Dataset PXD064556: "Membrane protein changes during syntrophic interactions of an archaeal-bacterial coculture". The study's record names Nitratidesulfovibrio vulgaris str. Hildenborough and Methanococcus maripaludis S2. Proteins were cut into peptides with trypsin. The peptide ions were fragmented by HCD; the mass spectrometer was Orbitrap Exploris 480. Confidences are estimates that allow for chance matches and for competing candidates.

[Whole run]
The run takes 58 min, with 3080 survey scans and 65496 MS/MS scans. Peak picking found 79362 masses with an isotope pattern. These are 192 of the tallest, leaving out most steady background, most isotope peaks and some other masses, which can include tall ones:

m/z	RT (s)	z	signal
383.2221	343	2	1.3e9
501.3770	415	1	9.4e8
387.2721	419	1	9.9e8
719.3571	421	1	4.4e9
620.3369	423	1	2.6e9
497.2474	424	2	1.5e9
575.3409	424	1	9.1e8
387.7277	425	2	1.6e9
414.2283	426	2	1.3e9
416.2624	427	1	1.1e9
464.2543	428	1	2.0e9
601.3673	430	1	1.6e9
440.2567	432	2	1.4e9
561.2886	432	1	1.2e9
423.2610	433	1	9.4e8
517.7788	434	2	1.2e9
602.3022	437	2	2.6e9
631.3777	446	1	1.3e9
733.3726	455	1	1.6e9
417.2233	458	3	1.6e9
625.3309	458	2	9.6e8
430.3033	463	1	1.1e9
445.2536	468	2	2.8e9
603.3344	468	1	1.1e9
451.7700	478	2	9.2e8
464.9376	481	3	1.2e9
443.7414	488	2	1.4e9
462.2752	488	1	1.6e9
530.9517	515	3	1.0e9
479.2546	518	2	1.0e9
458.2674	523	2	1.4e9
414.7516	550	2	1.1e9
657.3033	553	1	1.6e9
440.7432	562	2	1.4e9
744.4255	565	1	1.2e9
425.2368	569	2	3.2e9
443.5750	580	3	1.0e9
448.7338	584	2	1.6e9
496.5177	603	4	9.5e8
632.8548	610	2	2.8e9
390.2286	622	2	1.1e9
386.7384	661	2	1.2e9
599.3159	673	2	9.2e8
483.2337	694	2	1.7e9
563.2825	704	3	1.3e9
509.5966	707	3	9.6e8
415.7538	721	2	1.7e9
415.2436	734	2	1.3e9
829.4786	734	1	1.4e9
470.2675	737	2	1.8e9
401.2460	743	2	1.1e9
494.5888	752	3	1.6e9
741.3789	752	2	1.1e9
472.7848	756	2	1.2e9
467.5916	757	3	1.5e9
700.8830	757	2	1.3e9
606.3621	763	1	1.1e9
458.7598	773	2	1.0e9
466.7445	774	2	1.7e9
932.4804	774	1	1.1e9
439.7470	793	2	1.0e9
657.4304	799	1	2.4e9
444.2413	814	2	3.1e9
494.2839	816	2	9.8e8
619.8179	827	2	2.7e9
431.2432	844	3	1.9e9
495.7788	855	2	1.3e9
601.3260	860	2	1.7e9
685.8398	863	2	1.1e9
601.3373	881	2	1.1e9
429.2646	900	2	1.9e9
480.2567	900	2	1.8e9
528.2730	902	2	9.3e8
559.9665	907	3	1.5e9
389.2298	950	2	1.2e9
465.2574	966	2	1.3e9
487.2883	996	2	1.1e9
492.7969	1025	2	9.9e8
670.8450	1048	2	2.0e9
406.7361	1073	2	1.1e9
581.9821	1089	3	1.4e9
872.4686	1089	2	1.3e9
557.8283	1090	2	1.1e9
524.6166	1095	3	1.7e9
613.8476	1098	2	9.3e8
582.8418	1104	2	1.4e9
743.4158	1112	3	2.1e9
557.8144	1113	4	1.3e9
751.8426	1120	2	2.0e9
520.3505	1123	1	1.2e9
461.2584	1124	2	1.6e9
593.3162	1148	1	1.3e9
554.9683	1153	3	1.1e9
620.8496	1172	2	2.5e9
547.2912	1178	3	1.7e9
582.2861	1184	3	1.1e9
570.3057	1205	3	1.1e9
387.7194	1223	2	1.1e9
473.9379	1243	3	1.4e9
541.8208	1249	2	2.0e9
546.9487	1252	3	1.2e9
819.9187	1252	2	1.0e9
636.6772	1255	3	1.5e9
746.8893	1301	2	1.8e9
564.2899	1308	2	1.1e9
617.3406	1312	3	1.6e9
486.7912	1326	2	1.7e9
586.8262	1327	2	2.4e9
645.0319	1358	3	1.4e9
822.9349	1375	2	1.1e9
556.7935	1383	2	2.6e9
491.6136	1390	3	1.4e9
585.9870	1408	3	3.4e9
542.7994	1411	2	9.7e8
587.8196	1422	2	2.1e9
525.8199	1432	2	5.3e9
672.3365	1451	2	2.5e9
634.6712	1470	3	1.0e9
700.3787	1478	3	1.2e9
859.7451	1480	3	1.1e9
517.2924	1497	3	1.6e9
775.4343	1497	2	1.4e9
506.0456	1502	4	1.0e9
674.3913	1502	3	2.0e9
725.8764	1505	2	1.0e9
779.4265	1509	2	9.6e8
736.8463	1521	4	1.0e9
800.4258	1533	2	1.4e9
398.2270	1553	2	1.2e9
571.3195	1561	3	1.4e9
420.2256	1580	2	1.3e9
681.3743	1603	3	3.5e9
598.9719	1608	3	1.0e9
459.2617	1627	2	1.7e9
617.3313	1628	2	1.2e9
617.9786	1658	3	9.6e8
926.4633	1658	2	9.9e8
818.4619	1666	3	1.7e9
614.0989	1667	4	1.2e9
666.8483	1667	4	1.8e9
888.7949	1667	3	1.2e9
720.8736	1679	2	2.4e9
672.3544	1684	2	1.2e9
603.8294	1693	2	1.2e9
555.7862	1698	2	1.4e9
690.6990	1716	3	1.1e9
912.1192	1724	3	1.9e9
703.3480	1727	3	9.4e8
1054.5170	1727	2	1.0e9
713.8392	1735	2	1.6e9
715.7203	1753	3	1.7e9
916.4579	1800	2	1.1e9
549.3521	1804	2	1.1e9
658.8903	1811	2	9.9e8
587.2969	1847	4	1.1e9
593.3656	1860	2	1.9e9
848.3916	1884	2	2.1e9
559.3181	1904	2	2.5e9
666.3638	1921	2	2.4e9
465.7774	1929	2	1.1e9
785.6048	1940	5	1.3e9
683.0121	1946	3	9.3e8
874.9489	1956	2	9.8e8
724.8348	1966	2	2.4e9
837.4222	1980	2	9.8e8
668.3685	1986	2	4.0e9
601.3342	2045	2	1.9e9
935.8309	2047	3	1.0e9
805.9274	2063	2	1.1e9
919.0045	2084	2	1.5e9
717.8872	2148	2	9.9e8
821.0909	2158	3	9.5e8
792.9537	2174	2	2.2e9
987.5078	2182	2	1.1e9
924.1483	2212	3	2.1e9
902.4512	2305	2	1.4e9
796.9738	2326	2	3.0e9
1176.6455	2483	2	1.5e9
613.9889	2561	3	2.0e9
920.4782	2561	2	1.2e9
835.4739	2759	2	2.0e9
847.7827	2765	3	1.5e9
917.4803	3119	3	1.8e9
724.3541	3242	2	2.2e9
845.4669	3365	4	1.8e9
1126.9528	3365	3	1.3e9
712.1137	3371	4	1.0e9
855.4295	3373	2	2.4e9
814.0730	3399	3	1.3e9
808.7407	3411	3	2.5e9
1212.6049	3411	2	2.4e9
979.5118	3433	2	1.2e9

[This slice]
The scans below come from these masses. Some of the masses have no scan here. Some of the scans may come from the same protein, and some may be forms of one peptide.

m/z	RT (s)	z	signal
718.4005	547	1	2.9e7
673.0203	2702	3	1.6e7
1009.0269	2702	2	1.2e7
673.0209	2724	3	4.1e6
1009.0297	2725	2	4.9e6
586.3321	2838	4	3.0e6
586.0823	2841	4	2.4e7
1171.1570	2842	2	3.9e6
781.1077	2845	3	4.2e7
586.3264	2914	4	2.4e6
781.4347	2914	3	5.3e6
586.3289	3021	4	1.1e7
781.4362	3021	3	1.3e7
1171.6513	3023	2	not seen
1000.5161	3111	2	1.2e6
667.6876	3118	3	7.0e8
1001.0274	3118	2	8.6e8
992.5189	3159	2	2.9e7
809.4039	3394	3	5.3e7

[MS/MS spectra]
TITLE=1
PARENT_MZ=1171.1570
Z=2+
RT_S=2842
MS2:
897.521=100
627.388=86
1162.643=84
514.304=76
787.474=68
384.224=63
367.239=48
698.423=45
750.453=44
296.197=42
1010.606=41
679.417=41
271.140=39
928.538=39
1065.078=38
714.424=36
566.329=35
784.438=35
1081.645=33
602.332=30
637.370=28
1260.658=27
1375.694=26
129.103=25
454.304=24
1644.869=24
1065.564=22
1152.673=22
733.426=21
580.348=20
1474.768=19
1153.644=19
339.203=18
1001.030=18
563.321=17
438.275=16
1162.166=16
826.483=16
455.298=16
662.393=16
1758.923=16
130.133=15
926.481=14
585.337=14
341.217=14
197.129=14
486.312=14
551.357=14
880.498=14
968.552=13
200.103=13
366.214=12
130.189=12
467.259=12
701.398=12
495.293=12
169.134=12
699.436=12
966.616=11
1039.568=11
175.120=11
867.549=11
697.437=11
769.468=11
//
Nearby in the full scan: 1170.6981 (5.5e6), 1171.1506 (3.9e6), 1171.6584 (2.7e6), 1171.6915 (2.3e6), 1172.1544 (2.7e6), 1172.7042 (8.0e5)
Fragment assignments: y1 (175.120) | int(NGLV) (384.224) | b4-NH3 (438.275) | b4 (455.298) | b6-H2O (679.417) | b6 (697.437) | y6-NH3 (701.398) | b8 (867.549) | b9 (966.616) | y18++ (1001.030) | y19++ (1065.078) | b10 (1081.645) | parent-H2O++ (1162.166) | parent-NH3++ (1162.643) | y11 (1260.658) | y12 (1375.694) | y13 (1474.768) | y15 (1644.869) | y16 (1758.923)
Peptide call: IVKNKNGLVDNAVEELMSVLR (high)
From: Adenylate kinase (adkA, Q6LYG0)

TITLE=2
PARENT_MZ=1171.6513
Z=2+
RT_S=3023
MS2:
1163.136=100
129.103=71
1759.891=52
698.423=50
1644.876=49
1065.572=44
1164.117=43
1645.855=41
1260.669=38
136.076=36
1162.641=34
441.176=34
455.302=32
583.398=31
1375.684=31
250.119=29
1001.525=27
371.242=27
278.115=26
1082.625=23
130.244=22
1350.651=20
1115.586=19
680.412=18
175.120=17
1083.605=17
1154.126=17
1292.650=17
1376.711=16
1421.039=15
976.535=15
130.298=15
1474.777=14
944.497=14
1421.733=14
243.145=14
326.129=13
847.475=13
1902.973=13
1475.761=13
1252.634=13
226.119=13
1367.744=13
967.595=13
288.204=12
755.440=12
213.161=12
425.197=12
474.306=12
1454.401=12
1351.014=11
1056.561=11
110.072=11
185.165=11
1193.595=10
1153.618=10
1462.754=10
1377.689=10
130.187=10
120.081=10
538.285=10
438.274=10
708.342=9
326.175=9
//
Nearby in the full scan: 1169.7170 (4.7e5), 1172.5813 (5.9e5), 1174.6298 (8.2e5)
Compared with scan 1, this peptide measures about 0.99 Da heavier. Shared peaks include scan 1's b4, y1, y11, y12, y13 and y15. Moved by the same mass, divided by the ion's charge: that scan's b6 to 698.423, b9 to 967.595, b10 to 1082.625, y16 to 1759.891, y18++ to 1001.525.
Fragment assignments: y1 (175.120) | a2 (185.165) | b2 (213.161) | int(KN) (243.145) | y2 (288.204) | int(KNK) (371.242) | b4-NH3 (438.274) | b4 (455.302) | y4 (474.306) | b5 (583.398) | b6-H2O (680.412) | b6 (698.423) | b7 (755.440) | y7 (847.475) | y17++ (944.497) | b9 (967.595) | y18++ (1001.525) | y19-H2O++ (1056.561) | y19++ (1065.572) | b10 (1082.625) | parent-H2O++ (1162.641) | parent-NH3++ (1163.136) | y11 (1260.669) | y12 (1375.684) | y13 (1474.777) | y15 (1644.876) | y16 (1759.891)
Peptide call: IVKNKN[Deamidated]GLVDNAVEELMSVLR (very high)
From: Adenylate kinase (adkA, Q6LYG0)

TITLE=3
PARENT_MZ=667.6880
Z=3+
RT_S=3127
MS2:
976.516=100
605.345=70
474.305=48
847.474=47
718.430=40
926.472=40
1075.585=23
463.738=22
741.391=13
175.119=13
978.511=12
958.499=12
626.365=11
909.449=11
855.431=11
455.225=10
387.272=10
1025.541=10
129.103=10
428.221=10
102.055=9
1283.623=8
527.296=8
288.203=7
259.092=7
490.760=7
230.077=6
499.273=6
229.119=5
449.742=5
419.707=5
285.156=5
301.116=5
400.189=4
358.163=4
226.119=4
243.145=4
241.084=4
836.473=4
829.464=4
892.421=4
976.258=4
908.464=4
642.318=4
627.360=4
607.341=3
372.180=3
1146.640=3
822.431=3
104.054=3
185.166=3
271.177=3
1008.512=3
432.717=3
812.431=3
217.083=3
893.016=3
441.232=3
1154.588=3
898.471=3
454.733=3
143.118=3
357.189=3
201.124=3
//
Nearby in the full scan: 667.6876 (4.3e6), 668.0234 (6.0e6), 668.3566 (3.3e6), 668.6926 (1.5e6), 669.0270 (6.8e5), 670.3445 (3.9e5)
Relative to scan 1, this peptide measures about 340.26 Da lighter. The peaks in common include that scan's y1. Moved by the same mass: scan 1's b6 to 357.189 (b3 here), b8 to 527.296 (b5 here), b9 to 626.365 (b6 here), b10 to 741.391 (b7 here).
Fragment assignments: imm E (102.055) | imm M (104.054) | y1 (175.119) | int(VE-CO) (201.124) | b2-NH3 (226.119) | int(VE) (229.119) | int(DN) (230.077) | int(EE-H2O) (241.084) | b2 (243.145) | int(EE) (259.092) | y2-NH3 (271.177) | int(NGL) (285.156) | y2 (288.203) | int(DNA) (301.116) | b3 (357.189) | int(VEE) (358.163) | int(EEL) (372.180) | y3 (387.272) | b8-NH3++ (419.707) | b8++ (428.221) | b9-H2O++ (454.733) | b9-NH3++ (455.225) | b9++ (463.738) | y4 (474.305) | b5 (527.296) | y5 (605.345) | b6 (626.365) | b12++ (642.318) | y6 (718.430) | b7 (741.391) | y7-H2O (829.464) | y7 (847.474) | b8 (855.431) | a9 (898.471) | b9-H2O (908.464) | b9-NH3 (909.449) | b9 (926.472) | y8-H2O (958.499) | y8 (976.516) | b10-NH3 (1008.512) | b10 (1025.541) | y9 (1075.585) | b11 (1154.588) | b12 (1283.623)
Peptide call: NKNGLVDNAVEELMSVLR (very high)
From: Adenylate kinase (adkA, Q6LYG0)

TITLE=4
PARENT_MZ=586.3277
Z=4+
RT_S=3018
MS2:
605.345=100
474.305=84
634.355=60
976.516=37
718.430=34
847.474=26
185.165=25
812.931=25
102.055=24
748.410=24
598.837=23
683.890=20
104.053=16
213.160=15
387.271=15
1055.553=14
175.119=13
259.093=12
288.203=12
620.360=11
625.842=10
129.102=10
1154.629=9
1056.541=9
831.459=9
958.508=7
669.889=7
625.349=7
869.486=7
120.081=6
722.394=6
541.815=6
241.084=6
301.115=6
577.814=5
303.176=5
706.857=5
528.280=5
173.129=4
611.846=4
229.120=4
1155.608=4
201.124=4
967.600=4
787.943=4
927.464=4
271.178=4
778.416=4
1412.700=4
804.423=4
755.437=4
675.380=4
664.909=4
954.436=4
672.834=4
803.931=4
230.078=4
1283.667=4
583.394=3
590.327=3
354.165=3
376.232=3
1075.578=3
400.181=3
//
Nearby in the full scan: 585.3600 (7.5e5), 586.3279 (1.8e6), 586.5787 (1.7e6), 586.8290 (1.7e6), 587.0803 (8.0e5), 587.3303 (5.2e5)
The same neutral mass as scan 2, in a different charge state and at about the same time. Shared peaks include scan 2's b2, b5, b7, b9, y1, y2, y4 and y7.
Fragment assignments: imm E (102.055) | imm M (104.053) | y1 (175.119) | a2 (185.165) | int(VE-CO) (201.124) | b2 (213.160) | int(VE) (229.120) | int(DN) (230.078) | int(EE-H2O) (241.084) | int(EE) (259.093) | y2-NH3 (271.178) | y2 (288.203) | int(DNA) (301.115) | y5++ (303.176) | y3 (387.271) | int(VDNA) (400.181) | y4 (474.305) | b10++ (541.815) | b5 (583.394) | b11-NH3++ (590.327) | b11++ (598.837) | y5 (605.345) | b12-H2O++ (625.349) | b12-NH3++ (625.842) | b12++ (634.355) | b13-NH3++ (675.380) | b13++ (683.890) | y6 (718.430) | b14++ (748.410) | b7 (755.437) | b15-H2O++ (803.931) | b15-NH3++ (804.423) | b15++ (812.931) | y7 (847.474) | y8-H2O (958.508) | b9 (967.600) | y8 (976.516) | y9 (1075.578)
Peptide call: IVKNKN[Deamidated]GLVDNAVEELMSVLR (high)
From: Adenylate kinase (adkA, Q6LYG0)

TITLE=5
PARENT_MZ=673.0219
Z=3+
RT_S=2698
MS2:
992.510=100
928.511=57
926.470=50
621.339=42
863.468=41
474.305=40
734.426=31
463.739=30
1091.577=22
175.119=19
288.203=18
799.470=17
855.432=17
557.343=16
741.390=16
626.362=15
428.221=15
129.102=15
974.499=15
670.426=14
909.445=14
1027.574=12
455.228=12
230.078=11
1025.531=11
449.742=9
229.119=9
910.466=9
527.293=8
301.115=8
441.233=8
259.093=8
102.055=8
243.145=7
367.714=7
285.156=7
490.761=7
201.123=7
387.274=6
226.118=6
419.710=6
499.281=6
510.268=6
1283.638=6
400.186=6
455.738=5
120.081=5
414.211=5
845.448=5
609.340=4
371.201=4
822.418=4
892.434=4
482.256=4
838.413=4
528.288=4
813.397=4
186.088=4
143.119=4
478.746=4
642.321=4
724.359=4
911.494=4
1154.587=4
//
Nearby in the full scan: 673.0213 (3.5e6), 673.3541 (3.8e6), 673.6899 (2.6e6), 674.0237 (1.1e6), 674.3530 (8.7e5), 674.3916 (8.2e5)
Against scan 3, the neutral mass is about 16.00 Da heavier. Recurring here: scan 3's b10, b11, b12, b12++, y1, y2, y3 and y4. Moved by the same mass: scan 3's y5 to 621.339, y6 to 734.426, y7 to 863.468, y8 to 992.510, y9 to 1091.577.
Fragment assignments: imm E (102.055) | y1 (175.119) | int(NA) (186.088) | int(VE-CO) (201.123) | b2-NH3 (226.118) | int(VE) (229.119) | int(DN) (230.078) | b2 (243.145) | int(EE) (259.093) | int(NGL) (285.156) | y2 (288.203) | int(DNA) (301.115) | y6++ (367.714) | b7++ (371.201) | y3 (387.274) | int(VDNA) (400.186) | b4 (414.211) | b8-NH3++ (419.710) | b8++ (428.221) | b9-NH3++ (455.228) | b9++ (463.739) | y4 (474.305) | b5-NH3 (510.268) | b5 (527.293) | y5-CH4SO (557.343) | b6-NH3 (609.340) | y5 (621.339) | b6 (626.362) | b12++ (642.321) | y6-CH4SO (670.426) | b7-NH3 (724.359) | y6 (734.426) | b7 (741.390) | y7-CH4SO (799.470) | y15-NH3++ (822.418) | b8-NH3 (838.413) | y7-H2O (845.448) | b8 (855.432) | y7 (863.468) | b9-NH3 (909.445) | b9 (926.470) | y8-CH4SO (928.511) | y8-H2O (974.499) | y8 (992.510) | b10 (1025.531) | y9-CH4SO (1027.574) | y9 (1091.577) | b11 (1154.587) | b12 (1283.638)
Peptide call: NKNGLVDNAVEELM[Oxidation]SVLR (very high)
From: Adenylate kinase (adkA, Q6LYG0)

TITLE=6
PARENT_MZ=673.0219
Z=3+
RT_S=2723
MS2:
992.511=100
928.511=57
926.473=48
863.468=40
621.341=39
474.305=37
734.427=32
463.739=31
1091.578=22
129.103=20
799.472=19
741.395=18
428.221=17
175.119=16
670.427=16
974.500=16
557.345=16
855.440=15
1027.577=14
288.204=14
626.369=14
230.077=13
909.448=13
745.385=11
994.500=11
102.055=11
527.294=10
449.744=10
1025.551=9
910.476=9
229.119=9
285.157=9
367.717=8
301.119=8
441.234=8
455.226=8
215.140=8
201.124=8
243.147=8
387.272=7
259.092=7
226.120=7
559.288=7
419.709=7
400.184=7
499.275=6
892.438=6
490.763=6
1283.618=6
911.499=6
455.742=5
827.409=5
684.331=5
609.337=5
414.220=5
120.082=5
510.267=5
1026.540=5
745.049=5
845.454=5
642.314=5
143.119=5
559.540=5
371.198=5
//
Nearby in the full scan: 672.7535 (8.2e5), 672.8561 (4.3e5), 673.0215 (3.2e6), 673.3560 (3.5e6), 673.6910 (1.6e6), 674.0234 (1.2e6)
Same precursor as scan 5 and at about the same time. Recurring here: scan 5's y3, y4, y5, y6, y6++, y7, y8 and y9.
Fragment assignments: imm E (102.055) | y1 (175.119) | int(VE-CO) (201.124) | b2-NH3 (226.120) | int(VE) (229.119) | int(DN) (230.077) | b2 (243.147) | int(EE) (259.092) | int(NGL) (285.157) | y2 (288.204) | y6++ (367.717) | b7++ (371.198) | y3 (387.272) | int(VDNA) (400.184) | b8-NH3++ (419.709) | b8++ (428.221) | b9-NH3++ (455.226) | b9++ (463.739) | y4 (474.305) | b5-NH3 (510.267) | b5 (527.294) | y5-CH4SO (557.345) | b6-NH3 (609.337) | y5 (621.341) | b6 (626.369) | b12++ (642.314) | y6-CH4SO (670.427) | y6 (734.427) | b7 (741.395) | y7-CH4SO (799.472) | y7-H2O (845.454) | b8 (855.440) | y7 (863.468) | b9-NH3 (909.448) | b9 (926.473) | y8-CH4SO (928.511) | y8-H2O (974.500) | y8 (992.511) | b10 (1025.551) | y9-CH4SO (1027.577) | y9 (1091.578) | b12 (1283.618)
Peptide call: NKNGLVDNAVEELM[Oxidation]SVLR (very high)
From: Adenylate kinase (adkA, Q6LYG0)

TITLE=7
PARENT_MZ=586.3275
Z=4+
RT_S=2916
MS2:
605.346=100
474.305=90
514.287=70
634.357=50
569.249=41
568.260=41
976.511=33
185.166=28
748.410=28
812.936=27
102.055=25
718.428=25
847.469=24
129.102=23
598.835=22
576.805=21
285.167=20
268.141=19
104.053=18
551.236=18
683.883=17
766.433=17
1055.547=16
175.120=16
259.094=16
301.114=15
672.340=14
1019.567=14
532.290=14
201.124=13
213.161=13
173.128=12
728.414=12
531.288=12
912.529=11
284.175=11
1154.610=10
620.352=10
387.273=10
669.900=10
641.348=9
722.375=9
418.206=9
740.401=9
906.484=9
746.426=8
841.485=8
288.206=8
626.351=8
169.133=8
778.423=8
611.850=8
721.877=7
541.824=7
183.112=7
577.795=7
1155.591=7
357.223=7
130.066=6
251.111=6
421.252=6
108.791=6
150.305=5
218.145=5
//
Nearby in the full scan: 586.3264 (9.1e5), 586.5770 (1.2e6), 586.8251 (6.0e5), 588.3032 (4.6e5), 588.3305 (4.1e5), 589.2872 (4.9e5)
Same precursor as scan 4, but 2 min earlier. Recurring here: that scan's y1, y2, y3, y4, y5, y6, y7 and y8.
Fragment assignments: imm E (102.055) | imm M (104.053) | y1 (175.120) | a2 (185.166) | b2 (213.161) | int(EE) (259.094) | y2 (288.206) | int(DNA) (301.114) | y3 (387.273) | y4 (474.305) | b10++ (541.824) | b11++ (598.835) | y5 (605.346) | b12++ (634.357) | b13++ (683.883) | y6 (718.428) | b14++ (748.410) | b15++ (812.936) | y7 (847.469) | y8 (976.511)
Peptide call: IVKNKN[Deamidated]GLVDNAVEELMSVLR (moderate); alternatively IVKN[Deamidated]KNGLVDNAVEELMSVLR (very low); alternatively IVKNKNGLVDN[Deamidated]AVEELMSVLR (very low)
These differ only in where the modification sits.
From: Adenylate kinase (adkA, Q6LYG0)

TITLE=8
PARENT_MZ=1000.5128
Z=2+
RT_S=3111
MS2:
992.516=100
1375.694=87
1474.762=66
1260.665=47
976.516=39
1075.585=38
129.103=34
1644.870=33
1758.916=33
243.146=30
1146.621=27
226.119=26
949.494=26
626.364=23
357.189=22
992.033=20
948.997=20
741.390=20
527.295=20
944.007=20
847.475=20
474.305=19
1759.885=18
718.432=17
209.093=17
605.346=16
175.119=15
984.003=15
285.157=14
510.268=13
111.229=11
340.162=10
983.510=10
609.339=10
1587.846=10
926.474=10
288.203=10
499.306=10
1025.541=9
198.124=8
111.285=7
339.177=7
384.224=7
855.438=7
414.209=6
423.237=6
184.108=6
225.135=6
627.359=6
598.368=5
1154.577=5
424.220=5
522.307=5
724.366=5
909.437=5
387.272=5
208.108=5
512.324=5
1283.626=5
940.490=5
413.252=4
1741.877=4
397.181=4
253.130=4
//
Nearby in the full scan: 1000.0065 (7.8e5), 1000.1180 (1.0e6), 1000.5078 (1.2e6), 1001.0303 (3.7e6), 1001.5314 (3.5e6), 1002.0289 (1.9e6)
Fragment assignments: none made
Peptide call: unknown

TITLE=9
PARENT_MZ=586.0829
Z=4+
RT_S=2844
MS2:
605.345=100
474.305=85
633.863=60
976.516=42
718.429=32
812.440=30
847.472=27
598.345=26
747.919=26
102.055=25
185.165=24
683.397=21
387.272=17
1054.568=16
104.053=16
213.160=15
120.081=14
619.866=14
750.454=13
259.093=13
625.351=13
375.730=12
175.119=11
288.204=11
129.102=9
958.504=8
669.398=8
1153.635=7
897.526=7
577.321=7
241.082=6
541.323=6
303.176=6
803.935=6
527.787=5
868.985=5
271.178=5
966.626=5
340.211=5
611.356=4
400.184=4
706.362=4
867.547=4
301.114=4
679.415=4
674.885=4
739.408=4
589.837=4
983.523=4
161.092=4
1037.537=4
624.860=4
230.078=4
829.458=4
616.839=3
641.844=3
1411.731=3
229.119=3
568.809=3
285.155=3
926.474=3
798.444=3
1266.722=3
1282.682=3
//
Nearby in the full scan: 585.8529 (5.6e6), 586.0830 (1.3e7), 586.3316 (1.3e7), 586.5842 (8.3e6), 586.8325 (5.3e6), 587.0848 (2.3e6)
Against scan 4, this peptide measures about 0.98 Da lighter. The peaks in common include that scan's y2, y3, y4, y5, y5++, y6, y7 and y8. Shifted by that mass, divided by the ion's charge: that scan's b10++ to 541.323, b11++ to 598.345, b12++ to 633.863, b13++ to 683.397, b14++ to 747.919.
Fragment assignments: imm E (102.055) | imm M (104.053) | y1 (175.119) | a2 (185.165) | b2 (213.160) | int(VE) (229.119) | int(DN) (230.078) | int(EE-H2O) (241.082) | int(EE) (259.093) | y2-NH3 (271.178) | int(NGL) (285.155) | y2 (288.204) | int(DNA) (301.114) | y5++ (303.176) | y3 (387.272) | int(VDNA) (400.184) | y4 (474.305) | b10++ (541.323) | b11-NH3++ (589.837) | b11++ (598.345) | y5 (605.345) | b12-H2O++ (624.860) | b12-NH3++ (625.351) | b12++ (633.863) | b13-NH3++ (674.885) | b13++ (683.397) | y6 (718.429) | b14-NH3++ (739.408) | b14++ (747.919) | b15++ (812.440) | y7-H2O (829.458) | y7 (847.472) | b8 (867.547) | b16++ (868.985) | y8-H2O (958.504) | y8 (976.516) | b12 (1266.722)
Peptide call: IVKNKNGLVDNAVEELMSVLR (very high)
From: Adenylate kinase (adkA, Q6LYG0)

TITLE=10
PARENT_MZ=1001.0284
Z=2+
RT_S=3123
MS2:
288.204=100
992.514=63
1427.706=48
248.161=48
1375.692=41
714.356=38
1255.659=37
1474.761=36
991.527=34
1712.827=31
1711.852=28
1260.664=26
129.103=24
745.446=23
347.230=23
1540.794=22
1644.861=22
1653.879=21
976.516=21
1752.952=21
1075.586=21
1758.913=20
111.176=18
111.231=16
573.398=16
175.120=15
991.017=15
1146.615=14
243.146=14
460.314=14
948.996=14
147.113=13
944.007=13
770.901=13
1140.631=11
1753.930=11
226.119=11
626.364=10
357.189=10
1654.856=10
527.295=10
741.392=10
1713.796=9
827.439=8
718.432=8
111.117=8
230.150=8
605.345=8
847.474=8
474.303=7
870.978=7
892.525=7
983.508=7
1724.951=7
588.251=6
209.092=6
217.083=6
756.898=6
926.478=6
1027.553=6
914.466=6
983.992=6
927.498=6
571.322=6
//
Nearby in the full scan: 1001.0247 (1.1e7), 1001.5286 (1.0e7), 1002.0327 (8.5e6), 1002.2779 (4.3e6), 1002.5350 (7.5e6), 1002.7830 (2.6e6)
Same neutral mass as scan 3, in a different charge state and at about the same time. Shared peaks include that scan's y1, y2, y4, y5, y6, y7, y8 and y9.
Fragment assignments: y1 (175.120) | b2-NH3 (226.119) | b2 (243.146) | y2 (288.204) | b3 (357.189) | y4 (474.303) | b5 (527.295) | y5 (605.345) | b6 (626.364) | y6 (718.432) | b7 (741.392) | y7 (847.474) | b9 (926.478) | y17++ (944.007) | y8 (976.516) | parent-NH3++ (992.514) | y9 (1075.586) | y10 (1146.615) | y11 (1260.664) | y12 (1375.692) | y13 (1474.761) | y15 (1644.861) | y16 (1758.913)
Peptide call: NKNGLVDNAVEELMSVLR (very high)
From: Adenylate kinase (adkA, Q6LYG0)

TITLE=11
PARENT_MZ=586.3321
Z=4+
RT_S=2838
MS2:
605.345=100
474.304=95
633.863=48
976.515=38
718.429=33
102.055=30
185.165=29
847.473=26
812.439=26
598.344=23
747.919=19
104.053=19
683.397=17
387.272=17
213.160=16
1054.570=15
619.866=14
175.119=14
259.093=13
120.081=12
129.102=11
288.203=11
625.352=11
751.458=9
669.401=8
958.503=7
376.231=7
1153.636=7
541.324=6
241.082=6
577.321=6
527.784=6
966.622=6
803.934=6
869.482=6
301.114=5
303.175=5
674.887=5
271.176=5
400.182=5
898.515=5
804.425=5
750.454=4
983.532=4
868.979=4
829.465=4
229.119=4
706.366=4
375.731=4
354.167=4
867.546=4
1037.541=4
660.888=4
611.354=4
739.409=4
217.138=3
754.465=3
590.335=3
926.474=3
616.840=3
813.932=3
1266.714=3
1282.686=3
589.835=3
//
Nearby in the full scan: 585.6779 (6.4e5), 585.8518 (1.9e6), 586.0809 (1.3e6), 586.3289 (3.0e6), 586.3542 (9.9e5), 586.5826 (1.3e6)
Fragment assignments: imm E (102.055) | imm M (104.053) | y1 (175.119) | a2 (185.165) | b2 (213.160) | int(VE) (229.119) | int(EE-H2O) (241.082) | int(EE) (259.093) | y2-NH3 (271.176) | y2 (288.203) | int(DNA) (301.114) | y5++ (303.175) | y3 (387.272) | int(VDNA) (400.182) | y4 (474.304) | b10++ (541.324) | b11-NH3++ (589.835) | b11-NH3++ iso1 (590.335) | b11++ (598.344) | y5 (605.345) | b12-NH3++ (625.352) | b12++ (633.863) | b13-NH3++ (674.887) | b13++ (683.397) | y6 (718.429) | b14-NH3++ (739.409) | b14++ (747.919) | b7 (754.465) | b15-NH3++ (803.934) | b15++ (812.439) | y15-H2O++ (813.932) | y7-H2O (829.465) | y7 (847.473) | b8 (867.546) | b16++ (868.979) | b16++ iso1 (869.482) | y8-H2O (958.503) | y8 (976.515) | b12 (1266.714)
Peptide call: IVKNKNGLVDNAVEELMSVLR picked at isotope +1 (very high)
From: Adenylate kinase (adkA, Q6LYG0)

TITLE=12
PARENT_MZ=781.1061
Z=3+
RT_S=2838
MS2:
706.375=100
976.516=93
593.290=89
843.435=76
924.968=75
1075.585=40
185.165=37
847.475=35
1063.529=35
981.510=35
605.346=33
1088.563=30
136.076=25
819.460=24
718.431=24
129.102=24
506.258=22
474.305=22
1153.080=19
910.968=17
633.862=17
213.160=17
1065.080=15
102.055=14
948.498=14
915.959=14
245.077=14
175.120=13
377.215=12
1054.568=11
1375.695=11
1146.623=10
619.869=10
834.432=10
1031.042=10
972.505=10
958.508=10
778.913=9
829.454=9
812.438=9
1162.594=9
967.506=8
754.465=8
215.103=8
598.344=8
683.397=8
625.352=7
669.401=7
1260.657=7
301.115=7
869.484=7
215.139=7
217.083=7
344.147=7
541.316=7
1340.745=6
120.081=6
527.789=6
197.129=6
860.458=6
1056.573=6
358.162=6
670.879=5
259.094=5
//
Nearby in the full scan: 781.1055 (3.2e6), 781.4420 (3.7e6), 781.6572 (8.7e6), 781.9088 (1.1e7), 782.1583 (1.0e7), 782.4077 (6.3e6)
The same neutral mass as scan 1, at another charge and at about the same time. Recurring here: scan 1's y1, y11, y12 and y19++.
Fragment assignments: imm E (102.055) | y1 (175.120) | a2 (185.165) | b2 (213.160) | int(DNA) (301.115) | int(VEE) (358.162) | y4 (474.305) | b11++ (598.344) | y5 (605.346) | b12-NH3++ (625.352) | b12++ (633.862) | b13++ (683.397) | y6 (718.431) | b7 (754.465) | b15++ (812.438) | y7 (847.475) | y8-H2O (958.508) | y8 (976.516) | y19++ (1065.080) | y9 (1075.585) | y10 (1146.623) | y11 (1260.657) | y12 (1375.695)
Peptide call: IVKNKNGLVDNAVEELMSVLR (very high)
From: Adenylate kinase (adkA, Q6LYG0)

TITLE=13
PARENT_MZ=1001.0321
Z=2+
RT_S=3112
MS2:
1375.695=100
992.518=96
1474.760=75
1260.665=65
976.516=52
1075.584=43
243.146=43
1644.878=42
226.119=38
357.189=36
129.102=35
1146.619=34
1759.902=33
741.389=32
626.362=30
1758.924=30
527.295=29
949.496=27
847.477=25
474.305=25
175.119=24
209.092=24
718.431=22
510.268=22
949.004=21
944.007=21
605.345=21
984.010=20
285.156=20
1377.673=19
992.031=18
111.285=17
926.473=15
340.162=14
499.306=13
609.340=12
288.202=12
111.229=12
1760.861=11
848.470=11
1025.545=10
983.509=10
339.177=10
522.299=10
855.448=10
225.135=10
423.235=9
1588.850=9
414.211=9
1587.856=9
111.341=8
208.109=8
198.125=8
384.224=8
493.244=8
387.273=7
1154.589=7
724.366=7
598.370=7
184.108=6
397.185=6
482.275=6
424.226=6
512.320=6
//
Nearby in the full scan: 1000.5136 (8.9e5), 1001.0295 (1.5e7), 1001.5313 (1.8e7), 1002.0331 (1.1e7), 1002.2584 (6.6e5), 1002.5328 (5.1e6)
Same precursor as scan 10 and at about the same time. Shared peaks include that scan's y9, y10, y11, y12, y13, y15, y16 and y17++.
Fragment assignments: y1 (175.119) | b2-H2O (225.135) | b2-NH3 (226.119) | b2 (243.146) | int(NGL) (285.156) | y2 (288.202) | b3-H2O (339.177) | b3-NH3 (340.162) | b3 (357.189) | int(NGLV) (384.224) | y3 (387.273) | b4-NH3 (397.185) | b4 (414.211) | y4 (474.305) | b5-NH3 (510.268) | b5 (527.295) | a6 (598.370) | y5 (605.345) | b6-NH3 (609.340) | b6 (626.362) | y6 (718.431) | b7-NH3 (724.366) | b7 (741.389) | y7 (847.477) | b9 (926.473) | y17++ (944.007) | y8 (976.516) | parent-H2O++ (992.031) | parent-NH3++ (992.518) | b10 (1025.545) | y9 (1075.584) | y10 (1146.619) | b11 (1154.589) | y11 (1260.665) | y12 (1375.695) | y13 (1474.760) | y14 (1587.856) | y14 iso1 (1588.850) | y15 (1644.878) | y16 (1758.924)
Peptide call: NKNGLVDNAVEELMSVLR (very high)
From: Adenylate kinase (adkA, Q6LYG0)

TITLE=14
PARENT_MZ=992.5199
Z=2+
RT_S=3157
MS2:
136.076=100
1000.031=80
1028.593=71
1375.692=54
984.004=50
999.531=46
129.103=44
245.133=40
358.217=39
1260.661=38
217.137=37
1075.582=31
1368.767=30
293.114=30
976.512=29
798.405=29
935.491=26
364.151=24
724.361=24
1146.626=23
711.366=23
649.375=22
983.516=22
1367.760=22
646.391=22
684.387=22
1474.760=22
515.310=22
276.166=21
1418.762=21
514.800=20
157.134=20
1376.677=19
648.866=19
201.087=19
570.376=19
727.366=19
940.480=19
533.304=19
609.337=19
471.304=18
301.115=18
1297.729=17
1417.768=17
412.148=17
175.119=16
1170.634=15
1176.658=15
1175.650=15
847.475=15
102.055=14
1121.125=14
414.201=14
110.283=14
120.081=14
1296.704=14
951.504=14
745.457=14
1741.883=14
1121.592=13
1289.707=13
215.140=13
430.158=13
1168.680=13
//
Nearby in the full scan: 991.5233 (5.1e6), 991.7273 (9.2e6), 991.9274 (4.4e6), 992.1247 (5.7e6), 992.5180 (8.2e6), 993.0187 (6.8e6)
Against scan 3, this peptide measures about 17.02 Da lighter. The peaks in common include that scan's y1, y7, y8 and y9. Moved by the same mass: scan 3's b6 to 609.337, b7 to 724.361.
Fragment assignments: imm E (102.055) | y1 (175.119) | int(DNA) (301.115) | int(NAVE) (414.201) | b6 (609.337) | b7 (724.361) | y7 (847.475) | y17++ (935.491) | y8 (976.512) | parent-H2O++ (983.516) | parent-NH3++ (984.004) | y9 (1075.582) | y10 (1146.626) | y11 (1260.661) | y12 (1375.692) | y13 (1474.760) | y16 (1741.883)
Peptide call: NKN[Ammonia-loss]GLVDNAVEELMSVLR (moderate)
From: Adenylate kinase (adkA, Q6LYG0), if the peptide is right

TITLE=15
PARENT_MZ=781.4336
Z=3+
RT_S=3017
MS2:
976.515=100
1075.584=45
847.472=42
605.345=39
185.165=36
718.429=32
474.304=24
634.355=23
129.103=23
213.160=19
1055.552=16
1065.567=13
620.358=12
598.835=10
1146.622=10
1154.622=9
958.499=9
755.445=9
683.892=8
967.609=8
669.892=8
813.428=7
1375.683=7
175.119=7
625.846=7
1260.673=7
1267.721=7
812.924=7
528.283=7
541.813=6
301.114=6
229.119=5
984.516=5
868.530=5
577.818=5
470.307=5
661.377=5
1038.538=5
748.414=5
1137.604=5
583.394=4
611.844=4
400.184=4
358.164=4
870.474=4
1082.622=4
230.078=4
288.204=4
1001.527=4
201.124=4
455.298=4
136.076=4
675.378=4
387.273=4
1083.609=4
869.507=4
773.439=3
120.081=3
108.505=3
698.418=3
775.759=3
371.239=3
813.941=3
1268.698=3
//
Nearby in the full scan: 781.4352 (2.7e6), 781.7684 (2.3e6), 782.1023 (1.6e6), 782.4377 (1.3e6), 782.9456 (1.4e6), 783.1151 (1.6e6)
Same neutral mass as scan 4, at another charge and at about the same time. The peaks in common include scan 4's y2, y3, y4, y5, y6, y7, y8 and y9.
Fragment assignments: y1 (175.119) | a2 (185.165) | int(VE-CO) (201.124) | b2 (213.160) | int(VE) (229.119) | int(DN) (230.078) | y2 (288.204) | int(DNA) (301.114) | int(VEE) (358.164) | int(KNK) (371.239) | y3 (387.273) | int(VDNA) (400.184) | b4 (455.298) | int(VKNK) (470.307) | y4 (474.304) | b10++ (541.813) | b5 (583.394) | b11++ (598.835) | y5 (605.345) | b12-NH3++ (625.846) | b12++ (634.355) | b13-NH3++ (675.378) | b13++ (683.892) | b6 (698.418) | y6 (718.429) | b14++ (748.414) | b7 (755.445) | parent-NH3+++ (775.759) | b15++ (812.924) | b15++ iso1 (813.428) | y15-H2O++ (813.941) | y7 (847.472) | b8 (868.530) | y8-H2O (958.499) | y8 (976.515) | y18++ (1001.527) | y19++ (1065.567) | y9 (1075.584) | b10 (1082.622) | y10 (1146.622) | y11 (1260.673) | y12 (1375.683)
Peptide call: IVKNKN[Deamidated]GLVDNAVEELMSVLR (very high)
From: Adenylate kinase (adkA, Q6LYG0)

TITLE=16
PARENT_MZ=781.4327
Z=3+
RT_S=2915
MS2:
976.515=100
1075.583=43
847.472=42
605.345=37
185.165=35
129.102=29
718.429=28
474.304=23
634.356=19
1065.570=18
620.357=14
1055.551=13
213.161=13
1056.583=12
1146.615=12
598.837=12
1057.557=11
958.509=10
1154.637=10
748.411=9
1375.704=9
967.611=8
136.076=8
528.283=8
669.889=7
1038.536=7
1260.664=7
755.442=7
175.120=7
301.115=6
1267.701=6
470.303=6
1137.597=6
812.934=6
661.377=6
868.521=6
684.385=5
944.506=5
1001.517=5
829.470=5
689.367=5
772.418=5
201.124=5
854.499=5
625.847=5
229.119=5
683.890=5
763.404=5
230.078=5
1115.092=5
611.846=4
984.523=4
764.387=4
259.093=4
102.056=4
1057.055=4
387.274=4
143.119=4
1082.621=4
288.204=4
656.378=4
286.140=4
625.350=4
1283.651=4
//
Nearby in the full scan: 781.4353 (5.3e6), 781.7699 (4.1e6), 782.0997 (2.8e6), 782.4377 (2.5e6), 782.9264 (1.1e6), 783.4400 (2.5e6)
The same precursor as scan 15, but 2 min earlier. Recurring here: scan 15's y7, y8, y9, y10, y11, y12, y18++ and y19++.
Fragment assignments: imm E (102.056) | y1 (175.120) | a2 (185.165) | int(VE-CO) (201.124) | b2 (213.161) | int(VE) (229.119) | int(DN) (230.078) | int(EE) (259.093) | int(N[Deamidated]GL) (286.140) | y2 (288.204) | int(DNA) (301.115) | y3 (387.274) | y4 (474.304) | b11++ (598.837) | y5 (605.345) | b12-H2O++ (625.350) | b12-NH3++ (625.847) | b12++ (634.356) | b13++ (683.890) | b13++ iso1 (684.385) | y6 (718.429) | b14++ (748.411) | b7 (755.442) | b15++ (812.934) | y7-H2O (829.470) | y7 (847.472) | b8 (868.521) | y17++ (944.506) | y8-H2O (958.509) | y8 (976.515) | y18++ (1001.517) | y19-NH3++ (1057.055) | y19-NH3++ iso1 (1057.557) | y19++ (1065.570) | y9 (1075.583) | b10 (1082.621) | y20++ (1115.092) | y10 (1146.615) | y11 (1260.664) | b12 (1267.701) | y12 (1375.704)
Peptide call: IVKNKN[Deamidated]GLVDNAVEELMSVLR (high)
From: Adenylate kinase (adkA, Q6LYG0)

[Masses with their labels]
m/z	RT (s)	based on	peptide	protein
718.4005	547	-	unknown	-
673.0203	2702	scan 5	NKNGLVDNAVEELM[Oxidation]SVLR	adkA
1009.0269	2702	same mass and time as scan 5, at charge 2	NKNGLVDNAVEELM[Oxidation]SVLR	adkA
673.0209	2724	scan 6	NKNGLVDNAVEELM[Oxidation]SVLR	adkA
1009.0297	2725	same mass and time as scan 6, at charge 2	NKNGLVDNAVEELM[Oxidation]SVLR	adkA
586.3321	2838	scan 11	IVKNKNGLVDNAVEELMSVLR picked at isotope +1	adkA
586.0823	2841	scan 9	IVKNKNGLVDNAVEELMSVLR	adkA
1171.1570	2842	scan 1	IVKNKNGLVDNAVEELMSVLR	adkA
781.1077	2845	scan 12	IVKNKNGLVDNAVEELMSVLR	adkA
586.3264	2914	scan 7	IVKNKN[Deamidated]GLVDNAVEELMSVLR (site uncertain)	adkA
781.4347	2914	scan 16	IVKNKN[Deamidated]GLVDNAVEELMSVLR	adkA
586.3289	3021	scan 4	IVKNKN[Deamidated]GLVDNAVEELMSVLR	adkA
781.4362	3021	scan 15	IVKNKN[Deamidated]GLVDNAVEELMSVLR	adkA
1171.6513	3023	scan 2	IVKNKN[Deamidated]GLVDNAVEELMSVLR	adkA
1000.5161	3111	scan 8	unknown	-
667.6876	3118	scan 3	NKNGLVDNAVEELMSVLR	adkA
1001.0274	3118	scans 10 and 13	NKNGLVDNAVEELMSVLR	adkA
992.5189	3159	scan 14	NKN[Ammonia-loss]GLVDNAVEELMSVLR (uncertain)	adkA, if the peptide is right
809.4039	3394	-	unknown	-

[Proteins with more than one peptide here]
- Scans 1, 2, 3, 4, 5, 6, 7, 9, 10, 11, 12, 13, 15 and 16: 2 peptides of Adenylate kinase (adkA, Q6LYG0). These scans cover residues 172-192 of its 192 residues. Scan 14 may belong here too.